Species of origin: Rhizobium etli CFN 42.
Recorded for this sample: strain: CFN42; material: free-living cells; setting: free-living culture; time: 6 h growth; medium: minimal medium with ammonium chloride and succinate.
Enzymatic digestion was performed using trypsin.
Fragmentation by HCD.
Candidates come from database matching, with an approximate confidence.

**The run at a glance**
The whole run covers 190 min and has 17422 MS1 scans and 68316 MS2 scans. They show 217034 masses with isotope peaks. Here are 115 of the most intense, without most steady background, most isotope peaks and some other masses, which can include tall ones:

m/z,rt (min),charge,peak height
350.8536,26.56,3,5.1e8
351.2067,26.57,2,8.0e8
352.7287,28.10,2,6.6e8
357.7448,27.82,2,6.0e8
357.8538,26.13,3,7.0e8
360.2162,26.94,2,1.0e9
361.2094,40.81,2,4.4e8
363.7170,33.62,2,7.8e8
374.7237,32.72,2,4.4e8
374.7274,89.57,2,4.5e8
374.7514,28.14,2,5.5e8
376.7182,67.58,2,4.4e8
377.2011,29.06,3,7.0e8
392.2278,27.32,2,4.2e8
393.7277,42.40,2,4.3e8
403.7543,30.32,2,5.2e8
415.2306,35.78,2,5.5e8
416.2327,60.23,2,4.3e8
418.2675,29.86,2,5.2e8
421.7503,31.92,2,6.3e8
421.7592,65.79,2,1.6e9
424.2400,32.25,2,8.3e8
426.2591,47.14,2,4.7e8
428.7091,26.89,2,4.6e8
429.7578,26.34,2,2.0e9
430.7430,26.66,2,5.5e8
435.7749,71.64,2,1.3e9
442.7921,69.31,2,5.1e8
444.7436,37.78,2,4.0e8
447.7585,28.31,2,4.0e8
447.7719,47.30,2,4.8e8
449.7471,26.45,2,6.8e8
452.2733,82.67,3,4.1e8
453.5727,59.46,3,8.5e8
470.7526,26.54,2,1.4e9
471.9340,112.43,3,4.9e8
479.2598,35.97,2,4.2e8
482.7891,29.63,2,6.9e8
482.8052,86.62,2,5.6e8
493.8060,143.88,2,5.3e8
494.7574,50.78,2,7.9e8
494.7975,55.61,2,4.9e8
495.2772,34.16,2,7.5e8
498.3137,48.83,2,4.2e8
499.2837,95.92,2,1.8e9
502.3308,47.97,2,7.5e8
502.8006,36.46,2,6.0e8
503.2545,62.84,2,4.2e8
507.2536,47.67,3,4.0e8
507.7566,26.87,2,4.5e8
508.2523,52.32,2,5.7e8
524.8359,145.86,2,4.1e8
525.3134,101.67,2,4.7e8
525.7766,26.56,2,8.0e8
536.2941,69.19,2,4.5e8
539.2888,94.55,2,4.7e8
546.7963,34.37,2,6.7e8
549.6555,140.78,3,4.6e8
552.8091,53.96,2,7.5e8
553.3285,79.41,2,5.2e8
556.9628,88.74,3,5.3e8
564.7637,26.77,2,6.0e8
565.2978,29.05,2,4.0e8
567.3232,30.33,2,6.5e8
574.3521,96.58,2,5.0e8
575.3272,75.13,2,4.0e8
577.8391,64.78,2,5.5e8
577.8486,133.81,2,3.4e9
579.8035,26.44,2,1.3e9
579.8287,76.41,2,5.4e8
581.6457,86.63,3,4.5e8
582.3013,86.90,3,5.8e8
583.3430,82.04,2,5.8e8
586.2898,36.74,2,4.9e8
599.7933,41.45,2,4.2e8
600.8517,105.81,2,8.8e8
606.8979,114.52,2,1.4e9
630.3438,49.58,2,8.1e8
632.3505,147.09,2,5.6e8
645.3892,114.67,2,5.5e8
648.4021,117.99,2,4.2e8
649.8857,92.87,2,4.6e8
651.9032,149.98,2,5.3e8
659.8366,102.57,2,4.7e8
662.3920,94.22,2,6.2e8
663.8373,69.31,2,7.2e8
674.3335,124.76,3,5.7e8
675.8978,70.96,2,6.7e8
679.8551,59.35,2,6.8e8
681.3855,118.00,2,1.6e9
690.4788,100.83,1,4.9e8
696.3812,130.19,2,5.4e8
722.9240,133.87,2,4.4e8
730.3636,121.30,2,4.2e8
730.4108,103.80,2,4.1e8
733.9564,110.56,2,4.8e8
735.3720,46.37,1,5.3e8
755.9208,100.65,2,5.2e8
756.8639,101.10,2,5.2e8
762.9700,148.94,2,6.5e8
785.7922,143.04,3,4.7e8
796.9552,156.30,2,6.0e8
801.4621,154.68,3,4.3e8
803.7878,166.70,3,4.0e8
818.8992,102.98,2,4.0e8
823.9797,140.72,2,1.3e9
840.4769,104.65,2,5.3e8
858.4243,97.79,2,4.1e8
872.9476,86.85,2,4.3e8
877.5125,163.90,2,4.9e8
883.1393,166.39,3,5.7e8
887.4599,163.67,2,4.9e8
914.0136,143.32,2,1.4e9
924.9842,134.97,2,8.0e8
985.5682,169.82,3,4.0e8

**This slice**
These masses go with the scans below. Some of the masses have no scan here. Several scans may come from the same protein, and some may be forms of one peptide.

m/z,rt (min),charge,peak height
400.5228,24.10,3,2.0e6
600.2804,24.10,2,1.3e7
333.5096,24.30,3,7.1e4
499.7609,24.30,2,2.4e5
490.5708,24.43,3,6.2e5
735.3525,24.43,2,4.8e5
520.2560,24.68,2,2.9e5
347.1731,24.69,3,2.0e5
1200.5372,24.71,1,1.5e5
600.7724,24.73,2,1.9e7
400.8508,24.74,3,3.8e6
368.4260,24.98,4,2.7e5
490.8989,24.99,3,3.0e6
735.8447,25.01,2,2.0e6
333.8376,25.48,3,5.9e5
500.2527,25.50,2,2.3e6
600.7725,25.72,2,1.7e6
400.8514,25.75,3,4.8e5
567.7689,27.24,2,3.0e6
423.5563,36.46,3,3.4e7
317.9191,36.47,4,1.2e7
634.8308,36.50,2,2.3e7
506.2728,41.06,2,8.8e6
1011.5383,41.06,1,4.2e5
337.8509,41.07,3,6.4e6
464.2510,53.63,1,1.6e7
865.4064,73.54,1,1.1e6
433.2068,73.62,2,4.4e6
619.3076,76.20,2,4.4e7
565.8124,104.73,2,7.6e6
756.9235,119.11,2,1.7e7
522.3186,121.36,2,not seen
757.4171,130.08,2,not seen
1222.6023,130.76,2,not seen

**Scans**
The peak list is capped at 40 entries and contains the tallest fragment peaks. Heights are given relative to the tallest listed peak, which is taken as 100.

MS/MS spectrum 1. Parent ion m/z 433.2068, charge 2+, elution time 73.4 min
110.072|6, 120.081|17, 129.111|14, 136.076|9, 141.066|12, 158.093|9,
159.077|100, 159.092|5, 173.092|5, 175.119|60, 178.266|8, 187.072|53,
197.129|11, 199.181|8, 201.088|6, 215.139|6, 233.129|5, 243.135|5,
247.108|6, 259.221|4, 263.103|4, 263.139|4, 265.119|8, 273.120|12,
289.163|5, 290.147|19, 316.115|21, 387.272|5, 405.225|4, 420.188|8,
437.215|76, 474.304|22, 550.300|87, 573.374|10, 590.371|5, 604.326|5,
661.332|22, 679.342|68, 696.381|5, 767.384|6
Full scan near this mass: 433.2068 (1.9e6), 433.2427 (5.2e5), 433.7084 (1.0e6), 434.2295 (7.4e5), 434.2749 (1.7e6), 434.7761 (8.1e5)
Candidate sequences:
* DAELFDR (confidence 0.99)
Protein: Regulatory protein VirG (RHE_CH02413, Q2K7J5)
Fragment assignments:
120.081 immonium F
158.093 y1-NH3
159.077 a2
173.092 internal-AE-CO
175.119 y1
187.072 b2
201.088 internal-AE
215.139 internal-EL-CO
243.135 internal-EL
263.103 internal-FD
273.120 y2-NH3
290.147 y2
316.115 b3
420.188 y3-NH3
437.215 y3
550.300 y4
661.332 y5-H2O
679.342 y5

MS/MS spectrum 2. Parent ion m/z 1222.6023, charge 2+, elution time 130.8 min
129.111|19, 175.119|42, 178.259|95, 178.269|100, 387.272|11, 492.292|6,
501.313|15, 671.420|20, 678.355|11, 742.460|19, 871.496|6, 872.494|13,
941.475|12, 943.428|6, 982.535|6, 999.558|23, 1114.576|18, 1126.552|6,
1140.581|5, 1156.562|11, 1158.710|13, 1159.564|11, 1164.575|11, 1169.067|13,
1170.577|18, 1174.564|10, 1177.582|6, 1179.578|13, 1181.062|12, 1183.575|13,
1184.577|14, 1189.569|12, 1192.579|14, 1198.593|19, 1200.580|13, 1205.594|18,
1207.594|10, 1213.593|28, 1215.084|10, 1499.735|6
Candidate sequences: unknown

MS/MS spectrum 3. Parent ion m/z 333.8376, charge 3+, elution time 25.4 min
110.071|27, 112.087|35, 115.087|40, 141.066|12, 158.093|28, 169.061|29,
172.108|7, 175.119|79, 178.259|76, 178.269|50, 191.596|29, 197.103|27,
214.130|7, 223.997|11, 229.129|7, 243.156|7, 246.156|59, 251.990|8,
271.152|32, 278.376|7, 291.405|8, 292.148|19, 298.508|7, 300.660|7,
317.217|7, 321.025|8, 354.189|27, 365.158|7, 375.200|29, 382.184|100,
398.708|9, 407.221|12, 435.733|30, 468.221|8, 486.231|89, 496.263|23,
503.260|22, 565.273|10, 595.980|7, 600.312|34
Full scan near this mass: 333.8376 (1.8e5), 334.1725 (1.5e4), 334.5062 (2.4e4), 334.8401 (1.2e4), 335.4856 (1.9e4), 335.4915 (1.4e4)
Candidate sequences:
* EGGRPQQ[Deamidated]AR (confidence 0.98)
Protein: ATP-dependent DNA helicase protein (mgpS, Q2K320)
Fragment assignments:
112.087 immonium R-NH3
158.093 y1-NH3
169.061 b2-H2O
175.119 y1
191.596 b4-H2O²⁺
214.130 internal-GR
229.129 y2-NH3
246.156 y2
271.152 internal-GGR
292.148 y5-NH3²⁺
300.660 y5²⁺
375.200 y3
382.184 b4-H2O
398.708 y7-NH3²⁺
407.221 y7²⁺
435.733 y8²⁺
486.231 y4-NH3
503.260 y4
600.312 y5

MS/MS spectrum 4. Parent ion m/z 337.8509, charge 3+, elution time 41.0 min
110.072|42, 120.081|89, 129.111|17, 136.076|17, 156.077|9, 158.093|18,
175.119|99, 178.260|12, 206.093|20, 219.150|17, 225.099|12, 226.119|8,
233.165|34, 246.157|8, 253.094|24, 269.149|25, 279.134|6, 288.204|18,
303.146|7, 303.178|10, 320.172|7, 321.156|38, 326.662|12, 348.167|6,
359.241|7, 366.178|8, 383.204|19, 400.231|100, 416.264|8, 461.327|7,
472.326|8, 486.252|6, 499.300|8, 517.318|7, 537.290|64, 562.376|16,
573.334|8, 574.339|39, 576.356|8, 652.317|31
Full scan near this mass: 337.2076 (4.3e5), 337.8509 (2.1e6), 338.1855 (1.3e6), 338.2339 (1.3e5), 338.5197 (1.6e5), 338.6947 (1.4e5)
Candidate sequences:
* VFIDHPQR (confidence 0.99)
Protein: Regulatory protein VirG (RHE_CH02413, Q2K7J5)
Fragment assignments:
110.072 immonium H
120.081 immonium F
158.093 y1-NH3
175.119 y1
219.150 a2
225.099 internal-DH-CO
226.119 internal-PQ
253.094 internal-DH
269.149 y4²⁺
303.178 y2
326.662 y5²⁺
366.178 internal-IDH
383.204 y6²⁺
400.231 y3
537.290 y4
652.317 y5

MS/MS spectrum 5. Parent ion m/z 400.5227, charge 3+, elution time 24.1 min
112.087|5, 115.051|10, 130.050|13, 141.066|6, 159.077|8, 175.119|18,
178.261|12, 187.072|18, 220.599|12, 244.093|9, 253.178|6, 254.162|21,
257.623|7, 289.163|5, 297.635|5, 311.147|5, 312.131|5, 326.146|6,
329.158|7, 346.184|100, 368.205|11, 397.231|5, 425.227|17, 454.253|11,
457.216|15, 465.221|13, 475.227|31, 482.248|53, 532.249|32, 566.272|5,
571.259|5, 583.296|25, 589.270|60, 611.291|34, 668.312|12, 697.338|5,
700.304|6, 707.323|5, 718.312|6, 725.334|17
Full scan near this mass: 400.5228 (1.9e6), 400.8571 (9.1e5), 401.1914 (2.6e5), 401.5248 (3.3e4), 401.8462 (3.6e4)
Candidate sequences:
* RPNGGEGGEGNR (confidence 0.99)
Protein: ATP-dependent DNA helicase protein (mgpS, Q2K320)
Fragment assignments:
112.087 immonium R-NH3
115.051 internal-GG
159.077 internal-GE-CO
175.119 y1
187.072 internal-GE
244.093 internal-GGE
254.162 b2
257.623 y5-H2O²⁺
289.163 y2
297.635 b6-NH3²⁺
326.146 b7-NH3²⁺
329.158 y3-NH3
346.184 y3
368.205 b3
397.231 a4
425.227 b4
454.253 a5
457.216 y4-H2O
465.221 b5-NH3
475.227 y4
482.248 b5
532.249 y5
571.259 y6-H2O
583.296 a6
589.270 y6
611.291 b6
668.312 b7
697.338 a8
700.304 y7-H2O
707.323 b8-H2O
718.312 y7
725.334 b8

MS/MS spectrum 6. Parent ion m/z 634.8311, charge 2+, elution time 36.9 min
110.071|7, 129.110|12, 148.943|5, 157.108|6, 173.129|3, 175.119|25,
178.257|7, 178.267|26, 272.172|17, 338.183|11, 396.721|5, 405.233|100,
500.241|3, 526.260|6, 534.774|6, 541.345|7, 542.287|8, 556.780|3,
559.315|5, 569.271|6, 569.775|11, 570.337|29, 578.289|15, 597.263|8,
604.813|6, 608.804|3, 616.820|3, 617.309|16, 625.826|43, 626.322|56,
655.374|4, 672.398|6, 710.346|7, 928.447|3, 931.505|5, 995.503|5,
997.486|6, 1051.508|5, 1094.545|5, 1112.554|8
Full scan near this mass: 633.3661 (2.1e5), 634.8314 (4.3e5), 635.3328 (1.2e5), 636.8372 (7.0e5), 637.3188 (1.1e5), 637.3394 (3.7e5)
Candidate sequences:
* LSGSDHIMRPR (confidence 0.99)
Protein: ATP-dependent DNA helicase protein (mgpS, Q2K320)
Fragment assignments:
110.071 immonium H
157.108 y1-H2O
173.129 a2
175.119 y1
272.172 y2
396.721 y6-NH3²⁺
405.233 y6²⁺
526.260 y9-NH3²⁺
534.774 y9²⁺
542.287 y4-NH3
559.315 y4
569.271 a6
569.775 y10-NH3²⁺
578.289 y10²⁺
597.263 b6
625.826 prec-H2O²⁺
626.322 prec-NH3²⁺
655.374 y5-NH3
672.398 y5
710.346 b7
997.486 b9
1051.508 y9-NH3
1094.545 b10

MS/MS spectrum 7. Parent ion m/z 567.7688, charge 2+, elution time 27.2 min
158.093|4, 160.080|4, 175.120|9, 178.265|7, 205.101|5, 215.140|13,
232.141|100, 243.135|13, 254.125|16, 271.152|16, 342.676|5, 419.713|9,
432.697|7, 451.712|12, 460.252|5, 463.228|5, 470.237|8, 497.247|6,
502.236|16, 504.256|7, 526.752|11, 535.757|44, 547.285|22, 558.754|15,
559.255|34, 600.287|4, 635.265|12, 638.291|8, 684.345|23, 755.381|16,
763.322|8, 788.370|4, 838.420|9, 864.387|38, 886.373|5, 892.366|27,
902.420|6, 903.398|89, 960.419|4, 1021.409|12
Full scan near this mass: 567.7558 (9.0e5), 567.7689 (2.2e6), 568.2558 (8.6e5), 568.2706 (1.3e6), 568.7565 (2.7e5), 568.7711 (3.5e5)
Candidate sequences:
* NRPEGAYDGR (confidence 0.99)
Protein: ATP-dependent DNA helicase protein (mgpS, Q2K320)
Fragment assignments:
158.093 y1-NH3
175.120 y1
232.141 y2
254.125 b2-NH3
271.152 b2
432.697 y8²⁺
497.247 b4
502.236 y9-NH3²⁺
559.255 prec-NH3²⁺
638.291 y6
788.370 b7
864.387 y8
886.373 b8-NH3
903.398 b8
960.419 b9

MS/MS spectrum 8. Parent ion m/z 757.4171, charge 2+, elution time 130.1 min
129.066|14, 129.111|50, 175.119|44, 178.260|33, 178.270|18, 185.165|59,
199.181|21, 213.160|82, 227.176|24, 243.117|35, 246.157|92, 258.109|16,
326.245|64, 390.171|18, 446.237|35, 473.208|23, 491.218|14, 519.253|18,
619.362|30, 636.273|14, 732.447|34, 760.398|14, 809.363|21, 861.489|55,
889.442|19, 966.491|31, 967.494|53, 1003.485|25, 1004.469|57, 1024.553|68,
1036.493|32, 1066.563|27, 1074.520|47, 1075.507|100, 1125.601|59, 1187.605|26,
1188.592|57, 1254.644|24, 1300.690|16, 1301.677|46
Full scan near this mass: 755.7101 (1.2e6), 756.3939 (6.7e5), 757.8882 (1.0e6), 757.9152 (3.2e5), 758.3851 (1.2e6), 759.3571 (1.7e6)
Candidate sequences:
* VILLADEQLTGN[Deamidated]AR (confidence 0.98)
Protein: ATP-dependent DNA helicase protein (mgpS, Q2K320)
Fragment assignments:
175.119 y1
185.165 a2
199.181 internal-IL-CO
213.160 b2
227.176 internal-IL
246.157 y2
258.109 internal-EQ
326.245 b3
519.253 y5
760.398 y7
889.442 y8
1004.469 y9
1075.507 y10
1188.592 y11
1301.677 y12

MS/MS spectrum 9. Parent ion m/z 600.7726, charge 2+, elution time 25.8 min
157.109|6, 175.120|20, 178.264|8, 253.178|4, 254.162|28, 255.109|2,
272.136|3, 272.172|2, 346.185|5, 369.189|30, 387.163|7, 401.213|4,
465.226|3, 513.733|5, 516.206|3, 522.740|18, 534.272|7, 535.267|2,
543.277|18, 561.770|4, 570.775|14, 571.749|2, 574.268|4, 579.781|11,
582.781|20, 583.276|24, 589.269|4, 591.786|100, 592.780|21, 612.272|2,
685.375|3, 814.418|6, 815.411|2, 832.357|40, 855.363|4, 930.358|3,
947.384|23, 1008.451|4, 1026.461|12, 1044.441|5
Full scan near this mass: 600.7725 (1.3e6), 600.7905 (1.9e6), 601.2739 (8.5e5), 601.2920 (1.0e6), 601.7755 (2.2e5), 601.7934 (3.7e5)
Relative to scan 5, the neutral mass is about 0.98 Da heavier. Shared peaks include scan 5's b2, y1, y3 and y6. Moved by the same mass: that scan's b3 to 369.189, b6 to 612.272.
Candidate sequences:
* RPN[Deamidated]GGEGGEGNR (confidence 0.99)
Protein: ATP-dependent DNA helicase protein (mgpS, Q2K320)
Fragment assignments:
157.109 y1-H2O
175.120 y1
254.162 b2
272.136 y2-NH3
346.185 y3
369.189 b3
465.226 b5-H2O
589.269 y6
612.272 b6
832.357 y9
855.363 b9
930.358 y10-NH3
947.384 y10
1044.441 y11

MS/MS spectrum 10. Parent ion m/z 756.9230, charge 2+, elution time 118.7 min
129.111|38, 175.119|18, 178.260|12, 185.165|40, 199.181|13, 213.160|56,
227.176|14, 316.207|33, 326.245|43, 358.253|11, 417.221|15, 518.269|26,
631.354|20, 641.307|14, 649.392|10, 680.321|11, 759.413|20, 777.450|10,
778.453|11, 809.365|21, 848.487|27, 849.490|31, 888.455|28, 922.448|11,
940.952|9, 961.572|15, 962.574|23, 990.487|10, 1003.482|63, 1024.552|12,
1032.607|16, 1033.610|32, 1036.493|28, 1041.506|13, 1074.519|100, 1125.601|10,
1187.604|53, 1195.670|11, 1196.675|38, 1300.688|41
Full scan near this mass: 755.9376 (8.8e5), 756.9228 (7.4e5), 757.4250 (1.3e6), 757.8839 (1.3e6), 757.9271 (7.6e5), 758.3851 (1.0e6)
Against scan 8, the neutral mass is about 0.99 Da lighter. The peaks in common include that scan's b2, b3 and y1. Shifted by that mass: that scan's y5 to 518.269, y7 to 759.413, y8 to 888.455, y9 to 1003.482, y10 to 1074.519.
Candidate sequences:
* VILLADEQLTGNAR (confidence 0.99)
Protein: ATP-dependent DNA helicase protein (mgpS, Q2K320)
Fragment assignments:
175.119 y1
185.165 a2
199.181 internal-IL-CO
213.160 b2
227.176 internal-IL
326.245 b3
417.221 y4
518.269 y5
631.354 y6
759.413 y7
888.455 y8
1003.482 y9
1074.519 y10
1187.604 y11
1300.688 y12

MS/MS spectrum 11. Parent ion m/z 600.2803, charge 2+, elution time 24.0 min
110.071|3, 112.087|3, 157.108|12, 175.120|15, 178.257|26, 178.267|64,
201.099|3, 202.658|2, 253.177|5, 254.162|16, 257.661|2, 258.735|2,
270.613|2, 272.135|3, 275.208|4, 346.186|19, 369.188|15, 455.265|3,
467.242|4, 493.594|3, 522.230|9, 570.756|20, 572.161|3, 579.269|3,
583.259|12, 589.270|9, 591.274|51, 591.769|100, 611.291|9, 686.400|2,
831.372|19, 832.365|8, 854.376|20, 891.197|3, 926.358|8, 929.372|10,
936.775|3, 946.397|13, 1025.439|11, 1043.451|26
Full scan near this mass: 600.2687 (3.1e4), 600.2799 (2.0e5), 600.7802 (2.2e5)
The same neutral mass as scan 5, at another charge and at about the same time. Recurring here: scan 5's b2, b6, y1, y3 and y6.
Candidate sequences:
* RPNGGEGGEGNR (confidence 0.99)
Protein: ATP-dependent DNA helicase protein (mgpS, Q2K320)
Fragment assignments:
112.087 immonium R-NH3
157.108 y1-H2O
175.120 y1
254.162 b2
272.135 y2-NH3
346.186 y3
522.230 y11²⁺
589.270 y6
591.274 prec-H2O²⁺
591.769 prec-NH3²⁺
611.291 b6
854.376 b9
929.372 y10-NH3
946.397 y10
1025.439 b11
1043.451 y11

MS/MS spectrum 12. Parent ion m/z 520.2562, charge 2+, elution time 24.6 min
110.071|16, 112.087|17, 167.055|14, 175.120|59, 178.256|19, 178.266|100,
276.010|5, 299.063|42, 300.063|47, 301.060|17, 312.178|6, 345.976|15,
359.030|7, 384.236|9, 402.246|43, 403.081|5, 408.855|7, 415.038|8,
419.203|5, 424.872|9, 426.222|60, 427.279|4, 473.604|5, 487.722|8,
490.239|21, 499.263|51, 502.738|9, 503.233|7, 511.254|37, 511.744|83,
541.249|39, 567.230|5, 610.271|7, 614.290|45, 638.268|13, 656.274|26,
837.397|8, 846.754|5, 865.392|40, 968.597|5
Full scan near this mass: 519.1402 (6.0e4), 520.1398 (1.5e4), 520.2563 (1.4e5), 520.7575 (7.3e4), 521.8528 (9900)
Candidate sequences:
* LGGRN[Deamidated]DNHR (confidence 0.99)
Protein: ATP-dependent DNA helicase protein (mgpS, Q2K320)
Fragment assignments:
110.071 immonium H
112.087 immonium R-NH3
175.120 y1
312.178 y2
384.236 b4
426.222 y3
499.263 b5
511.254 prec-H2O²⁺
511.744 prec-NH3²⁺
541.249 y4
614.290 b6
638.268 y5-H2O
656.274 y5
837.397 a8
865.392 b8

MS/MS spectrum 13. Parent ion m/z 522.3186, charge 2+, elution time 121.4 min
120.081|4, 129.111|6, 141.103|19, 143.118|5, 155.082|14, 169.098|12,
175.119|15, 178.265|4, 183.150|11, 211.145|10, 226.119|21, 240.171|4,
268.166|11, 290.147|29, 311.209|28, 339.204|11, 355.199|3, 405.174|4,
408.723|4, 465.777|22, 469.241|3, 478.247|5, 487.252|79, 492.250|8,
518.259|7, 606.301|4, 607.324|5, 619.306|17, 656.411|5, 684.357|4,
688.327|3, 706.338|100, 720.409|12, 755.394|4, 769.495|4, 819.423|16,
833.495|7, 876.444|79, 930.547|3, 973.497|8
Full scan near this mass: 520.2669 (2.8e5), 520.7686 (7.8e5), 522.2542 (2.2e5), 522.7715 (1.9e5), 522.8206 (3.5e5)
Candidate sequences:
* LPIIM[Oxidation]LTAR (confidence 0.45)
* IPILM[Oxidation]LTAR (confidence 0.45)
Protein: Regulatory protein VirG (RHE_CH02413, Q2K7J5)
Fragment assignments (best match):
175.119 y1
183.150 a2
211.145 b2
465.777 y8²⁺
607.324 y5
656.411 y6-CH4SO
720.409 y6
769.495 y7-CH4SO
833.495 y7
930.547 y8

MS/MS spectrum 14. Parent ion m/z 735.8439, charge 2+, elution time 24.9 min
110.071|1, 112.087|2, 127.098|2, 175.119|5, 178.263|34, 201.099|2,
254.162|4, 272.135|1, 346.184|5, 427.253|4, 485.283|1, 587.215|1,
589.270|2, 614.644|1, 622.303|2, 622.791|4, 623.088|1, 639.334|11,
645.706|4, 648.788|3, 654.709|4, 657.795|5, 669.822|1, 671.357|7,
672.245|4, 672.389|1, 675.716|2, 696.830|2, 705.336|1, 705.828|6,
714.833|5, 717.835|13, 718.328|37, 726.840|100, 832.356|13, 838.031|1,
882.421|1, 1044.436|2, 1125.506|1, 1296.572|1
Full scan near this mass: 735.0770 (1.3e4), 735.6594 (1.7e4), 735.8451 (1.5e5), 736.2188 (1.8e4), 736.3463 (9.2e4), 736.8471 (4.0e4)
Relative to scan 9, this peptide measures about 270.14 Da heavier. The peaks in common include scan 9's y1, y3, y6, y9 and y11. Moved by the same mass: scan 9's b3 to 639.334 (b5 here), b6 to 882.421 (b8 here), b9 to 1125.506 (b11 here).
Candidate sequences:
* NRRPN[Deamidated]GGEGGEGNR (confidence 0.75)
* something else (confidence 0.25)
Protein: ATP-dependent DNA helicase protein (mgpS, Q2K320), if the peptide is right
Fragment assignments:
112.087 immonium R-NH3
175.119 y1
254.162 internal-RP
272.135 y2-NH3
346.184 y3
427.253 b3
589.270 y6
622.303 b5-NH3
639.334 b5
648.788 b13²⁺
669.822 y13-H2O²⁺
726.840 prec-H2O²⁺
832.356 y9
882.421 b8
1044.436 y11
1125.506 b11
1296.572 b13

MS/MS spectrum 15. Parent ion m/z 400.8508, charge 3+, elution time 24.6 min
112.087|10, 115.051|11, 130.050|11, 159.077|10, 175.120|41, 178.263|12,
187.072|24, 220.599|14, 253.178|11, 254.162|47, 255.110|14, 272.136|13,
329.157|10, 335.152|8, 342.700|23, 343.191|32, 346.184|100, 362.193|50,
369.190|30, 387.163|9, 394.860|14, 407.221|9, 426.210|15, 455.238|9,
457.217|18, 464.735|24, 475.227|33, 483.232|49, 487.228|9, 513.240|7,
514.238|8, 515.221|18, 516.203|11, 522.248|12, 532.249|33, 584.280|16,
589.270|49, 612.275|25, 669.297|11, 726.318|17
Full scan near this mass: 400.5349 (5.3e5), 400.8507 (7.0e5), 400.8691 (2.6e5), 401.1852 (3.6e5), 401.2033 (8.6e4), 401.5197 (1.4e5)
The same neutral mass as scan 9, in a different charge state. Recurring here: that scan's b2, b3, b6, y1, y3 and y6.
Candidate sequences:
* RPN[Deamidated]GGEGGEGNR (confidence 0.98)
Protein: ATP-dependent DNA helicase protein (mgpS, Q2K320)
Fragment assignments:
112.087 immonium R-NH3
115.051 internal-GG
159.077 internal-GE-CO
175.120 y1
187.072 internal-GE
254.162 b2
272.136 y2-NH3
329.157 y3-NH3
335.152 b7²⁺
346.184 y3
369.190 b3
426.210 b4
455.238 a5
457.217 y4-H2O
475.227 y4
483.232 b5
514.238 y5-H2O
515.221 y5-NH3
532.249 y5
584.280 a6
589.270 y6
612.275 b6
669.297 b7
726.318 b8

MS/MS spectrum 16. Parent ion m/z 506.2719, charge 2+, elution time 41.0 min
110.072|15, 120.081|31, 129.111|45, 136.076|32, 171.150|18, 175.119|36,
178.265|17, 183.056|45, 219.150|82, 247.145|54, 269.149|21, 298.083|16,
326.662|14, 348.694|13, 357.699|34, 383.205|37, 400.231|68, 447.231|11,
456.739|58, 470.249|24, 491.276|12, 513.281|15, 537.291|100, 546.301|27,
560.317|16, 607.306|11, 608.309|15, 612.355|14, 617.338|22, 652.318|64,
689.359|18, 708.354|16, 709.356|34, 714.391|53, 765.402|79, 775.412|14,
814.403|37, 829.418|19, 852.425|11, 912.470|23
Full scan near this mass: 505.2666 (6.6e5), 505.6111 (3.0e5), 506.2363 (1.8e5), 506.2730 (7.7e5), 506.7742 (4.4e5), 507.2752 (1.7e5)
The same neutral mass as scan 4, in a different charge state and at about the same time. Shared peaks include that scan's y1, y3, y4, y4²⁺, y5, y5²⁺ and y6²⁺.
Candidate sequences:
* VFIDHPQR (confidence 0.99)
Protein: Regulatory protein VirG (RHE_CH02413, Q2K7J5)
Fragment assignments:
110.072 immonium H
120.081 immonium F
175.119 y1
219.150 a2
247.145 b2
269.149 y4²⁺
326.662 y5²⁺
383.205 y6²⁺
400.231 y3
456.739 y7²⁺
537.291 y4
652.318 y5
765.402 y6
912.470 y7

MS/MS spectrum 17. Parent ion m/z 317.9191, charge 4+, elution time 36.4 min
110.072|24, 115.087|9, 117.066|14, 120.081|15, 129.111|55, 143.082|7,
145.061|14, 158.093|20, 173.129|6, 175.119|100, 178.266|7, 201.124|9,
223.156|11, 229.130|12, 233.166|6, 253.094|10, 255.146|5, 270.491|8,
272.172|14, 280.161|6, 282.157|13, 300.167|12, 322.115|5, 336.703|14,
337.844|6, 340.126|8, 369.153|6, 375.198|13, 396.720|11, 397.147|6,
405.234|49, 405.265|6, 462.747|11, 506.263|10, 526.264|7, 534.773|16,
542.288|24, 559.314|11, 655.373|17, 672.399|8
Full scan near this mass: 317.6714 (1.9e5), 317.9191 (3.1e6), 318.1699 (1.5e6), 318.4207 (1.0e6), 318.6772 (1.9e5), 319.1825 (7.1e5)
The same neutral mass as scan 6, in a different charge state. Shared peaks include scan 6's y1, y2, y4, y5, y6²⁺ and y9²⁺.
Candidate sequences:
* LSGSDHIMRPR (confidence 0.99)
Protein: ATP-dependent DNA helicase protein (mgpS, Q2K320)
Fragment assignments:
110.072 immonium H
117.066 internal-SG-CO
145.061 internal-SG
158.093 y1-NH3
173.129 a2
175.119 y1
201.124 b2
253.094 internal-DH
255.146 y2-NH3
270.491 y6³⁺
272.172 y2
280.161 y4²⁺
322.115 internal-SDH-H2O
336.703 y5²⁺
337.844 y8³⁺
340.126 internal-SDH
396.720 y6-NH3²⁺
397.147 internal-GSDH
405.234 y6²⁺
462.747 y7²⁺
506.263 y8²⁺
526.264 y9-NH3²⁺
534.773 y9²⁺
542.288 y4-NH3
559.314 y4
655.373 y5-NH3
672.399 y5

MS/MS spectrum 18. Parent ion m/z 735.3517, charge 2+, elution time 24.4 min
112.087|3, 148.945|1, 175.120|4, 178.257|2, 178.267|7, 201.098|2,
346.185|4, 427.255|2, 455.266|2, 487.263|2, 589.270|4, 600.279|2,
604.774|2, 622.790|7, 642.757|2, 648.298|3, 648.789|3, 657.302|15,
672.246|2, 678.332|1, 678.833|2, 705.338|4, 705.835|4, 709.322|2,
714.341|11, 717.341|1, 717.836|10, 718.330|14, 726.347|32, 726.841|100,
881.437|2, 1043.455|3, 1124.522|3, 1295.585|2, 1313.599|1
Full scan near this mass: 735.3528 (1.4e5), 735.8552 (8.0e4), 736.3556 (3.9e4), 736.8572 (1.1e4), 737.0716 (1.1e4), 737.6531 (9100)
Against scan 5, the neutral mass is about 270.14 Da heavier. Shared peaks include that scan's y1, y3 and y6. Moved by the same mass: scan 5's b6 to 881.437 (b8 here).
Candidate sequences:
* NRRPNGGEGGEGNR (confidence 0.90)
Protein: ATP-dependent DNA helicase protein (mgpS, Q2K320)
Fragment assignments:
112.087 immonium R-NH3
175.120 y1
346.185 y3
427.255 b3
589.270 y6
600.279 y12²⁺
648.298 b13²⁺
678.332 y13²⁺
678.833 y13²⁺ M+1
726.347 prec-H2O²⁺
726.841 prec-NH3²⁺
881.437 b8
1043.455 y11
1124.522 b11
1295.585 b13

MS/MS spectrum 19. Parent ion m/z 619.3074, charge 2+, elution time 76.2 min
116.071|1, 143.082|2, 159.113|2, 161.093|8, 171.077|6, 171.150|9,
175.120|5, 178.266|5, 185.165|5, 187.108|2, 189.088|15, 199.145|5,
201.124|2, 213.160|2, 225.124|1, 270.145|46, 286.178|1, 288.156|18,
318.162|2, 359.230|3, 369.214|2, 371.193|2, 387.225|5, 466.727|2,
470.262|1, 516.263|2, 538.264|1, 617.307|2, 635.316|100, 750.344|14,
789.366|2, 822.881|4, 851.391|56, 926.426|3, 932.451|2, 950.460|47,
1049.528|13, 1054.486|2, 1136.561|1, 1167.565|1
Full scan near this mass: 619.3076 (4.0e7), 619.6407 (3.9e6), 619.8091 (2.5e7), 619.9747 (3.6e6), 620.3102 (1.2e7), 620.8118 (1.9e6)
Candidate sequences:
* TSVVTDPSFER (confidence 0.99)
Protein: ATP-dependent DNA helicase protein (mgpS, Q2K320)
Fragment assignments:
159.113 internal-SV-CO
161.093 a2
171.077 b2-H2O
171.150 internal-VV-CO
175.120 y1
187.108 internal-SV
189.088 b2
199.145 internal-VV
201.124 internal-VT
270.145 b3-H2O
286.178 internal-SVV
288.156 b3
318.162 y5²⁺
359.230 a4
369.214 b4-H2O
387.225 b4
466.727 y8-H2O²⁺
470.262 b5-H2O
516.263 y9-H2O²⁺
538.264 y4
617.307 y5-H2O
635.316 y5
750.344 y6
851.391 y7
932.451 y8-H2O
950.460 y8
1049.528 y9
1136.561 y10

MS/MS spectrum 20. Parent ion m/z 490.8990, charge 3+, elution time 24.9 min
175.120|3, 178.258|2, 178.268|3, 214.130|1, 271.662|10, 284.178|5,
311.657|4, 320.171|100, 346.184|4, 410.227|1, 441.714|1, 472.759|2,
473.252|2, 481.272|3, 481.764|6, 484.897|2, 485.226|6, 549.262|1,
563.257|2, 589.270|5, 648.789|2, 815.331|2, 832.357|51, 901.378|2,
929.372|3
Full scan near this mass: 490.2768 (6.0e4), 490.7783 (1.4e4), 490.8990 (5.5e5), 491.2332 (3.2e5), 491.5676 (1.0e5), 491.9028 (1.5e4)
Relative to scan 18, this peptide measures about 0.99 Da heavier. Recurring here: that scan's y1, y3 and y6. Moved by the same mass, divided by the ion's charge: scan 18's b13²⁺ to 648.789.
Candidate sequences:
* NRRPN[Deamidated]GGEGGEGNR (confidence 0.90)
Protein: ATP-dependent DNA helicase protein (mgpS, Q2K320)
Fragment assignments:
175.120 y1
214.130 b3²⁺
311.657 b5-NH3²⁺
320.171 b5²⁺
346.184 y3
410.227 b3-NH3
441.714 b8²⁺
484.897 prec-H2O³⁺
485.226 prec-NH3³⁺
563.257 b11²⁺
589.270 y6
648.789 b13²⁺
815.331 y9-NH3
832.357 y9
929.372 y10-H2O

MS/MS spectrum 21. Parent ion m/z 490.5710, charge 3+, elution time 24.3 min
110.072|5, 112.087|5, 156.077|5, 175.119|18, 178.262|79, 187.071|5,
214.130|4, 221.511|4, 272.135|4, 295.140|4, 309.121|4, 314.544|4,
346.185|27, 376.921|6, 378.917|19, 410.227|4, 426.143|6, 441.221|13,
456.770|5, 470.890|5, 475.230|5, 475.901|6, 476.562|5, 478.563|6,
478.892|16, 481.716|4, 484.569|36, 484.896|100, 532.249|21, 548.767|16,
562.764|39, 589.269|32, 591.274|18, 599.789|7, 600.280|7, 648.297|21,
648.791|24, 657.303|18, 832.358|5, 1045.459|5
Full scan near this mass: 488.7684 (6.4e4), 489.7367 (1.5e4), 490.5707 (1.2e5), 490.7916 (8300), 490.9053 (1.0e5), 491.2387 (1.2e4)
The same neutral mass as scan 18, in a different charge state and at about the same time. Recurring here: that scan's b13²⁺, y1, y3, y6 and y12²⁺.
Candidate sequences:
* NRRPNGGEGGEGNR (confidence 0.99)
Protein: ATP-dependent DNA helicase protein (mgpS, Q2K320)
Fragment assignments:
112.087 immonium R-NH3
175.119 y1
187.071 internal-GE
214.130 b3²⁺
272.135 y2-NH3
295.140 y6²⁺
346.185 y3
410.227 b3-NH3
441.221 b8²⁺
475.230 y4
484.569 prec-H2O³⁺
484.896 prec-NH3³⁺
532.249 y5
562.764 b11²⁺
589.269 y6
591.274 b12²⁺
600.280 y12²⁺
648.297 b13²⁺
832.358 y9

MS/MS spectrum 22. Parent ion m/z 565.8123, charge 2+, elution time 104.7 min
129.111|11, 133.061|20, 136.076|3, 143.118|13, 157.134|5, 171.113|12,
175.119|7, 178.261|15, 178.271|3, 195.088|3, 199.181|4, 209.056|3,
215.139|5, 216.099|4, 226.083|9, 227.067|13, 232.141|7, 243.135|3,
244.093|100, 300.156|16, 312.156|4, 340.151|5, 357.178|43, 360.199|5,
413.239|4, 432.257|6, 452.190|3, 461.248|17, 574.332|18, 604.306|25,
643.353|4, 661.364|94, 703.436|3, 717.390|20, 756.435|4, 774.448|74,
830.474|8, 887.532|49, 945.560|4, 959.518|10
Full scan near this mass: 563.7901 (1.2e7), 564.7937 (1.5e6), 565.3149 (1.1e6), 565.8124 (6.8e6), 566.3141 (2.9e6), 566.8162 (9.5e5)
Candidate sequences:
* DQLLSLTQGR (confidence 0.99)
Protein: Regulatory protein VirG (RHE_CH02413, Q2K7J5)
Fragment assignments:
175.119 y1
215.139 internal-LT
216.099 a2
226.083 b2-H2O
227.067 b2-NH3
232.141 y2
244.093 b2
340.151 b3-NH3
357.178 b3
360.199 y3
461.248 y4
574.332 y5
643.353 y6-H2O
661.364 y6
756.435 y7-H2O
774.448 y7
887.532 y8

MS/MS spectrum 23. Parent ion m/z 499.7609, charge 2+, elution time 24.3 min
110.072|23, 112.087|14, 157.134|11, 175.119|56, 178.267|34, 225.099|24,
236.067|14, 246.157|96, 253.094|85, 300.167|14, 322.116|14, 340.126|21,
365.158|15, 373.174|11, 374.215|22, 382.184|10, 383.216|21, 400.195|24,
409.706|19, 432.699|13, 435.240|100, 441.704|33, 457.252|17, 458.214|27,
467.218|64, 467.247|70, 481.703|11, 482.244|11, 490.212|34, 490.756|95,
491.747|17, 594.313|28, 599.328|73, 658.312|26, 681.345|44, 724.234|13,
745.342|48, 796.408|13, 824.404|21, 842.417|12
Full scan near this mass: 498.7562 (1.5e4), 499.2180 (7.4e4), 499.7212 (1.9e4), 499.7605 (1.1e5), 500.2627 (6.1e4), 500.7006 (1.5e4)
Compared with scan 3, this peptide measures about 0.98 Da lighter. Recurring here: scan 3's y1 and y2. Moved by the same mass, divided by the ion's charge: scan 3's y3 to 374.215, y5 to 599.328, y5²⁺ to 300.167, y8²⁺ to 435.240.
Candidate sequences:
* EGGRPQQAR (confidence 0.98)
Protein: ATP-dependent DNA helicase protein (mgpS, Q2K320)
Fragment assignments:
112.087 immonium R-NH3
175.119 y1
246.157 y2
300.167 y5²⁺
374.215 y3
382.184 b4-H2O
400.195 b4
435.240 y8²⁺
490.756 prec-H2O²⁺
599.328 y5
796.408 a8
824.404 b8

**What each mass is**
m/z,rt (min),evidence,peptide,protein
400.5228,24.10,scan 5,RPNGGEGGEGNR,mgpS
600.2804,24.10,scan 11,RPNGGEGGEGNR,mgpS
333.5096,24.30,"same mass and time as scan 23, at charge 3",EGGRPQQAR,mgpS
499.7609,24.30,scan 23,EGGRPQQAR,mgpS
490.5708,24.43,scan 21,NRRPNGGEGGEGNR,mgpS
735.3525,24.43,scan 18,NRRPNGGEGGEGNR,mgpS
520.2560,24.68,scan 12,LGGRN[Deamidated]DNHR,mgpS
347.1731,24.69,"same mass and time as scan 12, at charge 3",LGGRN[Deamidated]DNHR,mgpS
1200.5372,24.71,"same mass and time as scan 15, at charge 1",RPN[Deamidated]GGEGGEGNR,mgpS
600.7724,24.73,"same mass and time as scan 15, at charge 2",RPN[Deamidated]GGEGGEGNR,mgpS
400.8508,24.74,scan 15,RPN[Deamidated]GGEGGEGNR,mgpS
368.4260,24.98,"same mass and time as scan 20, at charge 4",NRRPN[Deamidated]GGEGGEGNR,mgpS
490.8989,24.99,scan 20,NRRPN[Deamidated]GGEGGEGNR,mgpS
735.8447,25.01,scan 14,NRRPN[Deamidated]GGEGGEGNR (uncertain),"mgpS, if the peptide is right"
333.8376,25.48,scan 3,EGGRPQQ[Deamidated]AR,mgpS
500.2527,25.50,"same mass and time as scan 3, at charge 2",EGGRPQQ[Deamidated]AR,mgpS
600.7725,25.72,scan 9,RPN[Deamidated]GGEGGEGNR,mgpS
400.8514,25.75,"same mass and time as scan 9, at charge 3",RPN[Deamidated]GGEGGEGNR,mgpS
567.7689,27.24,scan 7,NRPEGAYDGR,mgpS
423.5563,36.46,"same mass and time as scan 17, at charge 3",LSGSDHIMRPR,mgpS
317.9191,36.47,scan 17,LSGSDHIMRPR,mgpS
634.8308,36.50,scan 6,LSGSDHIMRPR,mgpS
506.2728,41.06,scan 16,VFIDHPQR,Regulatory protein VirG (Q2K7J5)
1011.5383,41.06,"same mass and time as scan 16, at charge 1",VFIDHPQR,Regulatory protein VirG (Q2K7J5)
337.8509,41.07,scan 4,VFIDHPQR,Regulatory protein VirG (Q2K7J5)
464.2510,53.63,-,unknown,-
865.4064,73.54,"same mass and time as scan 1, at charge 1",DAELFDR,Regulatory protein VirG (Q2K7J5)
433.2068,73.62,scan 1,DAELFDR,Regulatory protein VirG (Q2K7J5)
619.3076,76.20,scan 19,TSVVTDPSFER,mgpS
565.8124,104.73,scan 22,DQLLSLTQGR,Regulatory protein VirG (Q2K7J5)
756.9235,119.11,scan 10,VILLADEQLTGNAR,mgpS
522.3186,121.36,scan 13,LPIIM[Oxidation]LTAR (I or L uncertain),Regulatory protein VirG (Q2K7J5)
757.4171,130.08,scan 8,VILLADEQLTGN[Deamidated]AR,mgpS
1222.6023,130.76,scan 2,unknown,-

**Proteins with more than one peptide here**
- Scans 1, 4, 13, 16 and 22: 4 peptides of Regulatory protein VirG (RHE_CH02413, Q2K7J5). These scans cover residues 78-86, 174-181 and 186-202 of its 246 residues.
- Scans 3, 5, 6, 7, 8, 9, 10, 11, 12, 15, 17, 18, 19, 20, 21 and 23: 8 peptides of ATP-dependent DNA helicase protein (mgpS, Q2K320). These scans cover residues 569-593, 716-726, 766-775, 911-919, 940-953 and 972-980 of its 1052 residues. Scan 14 may belong here too.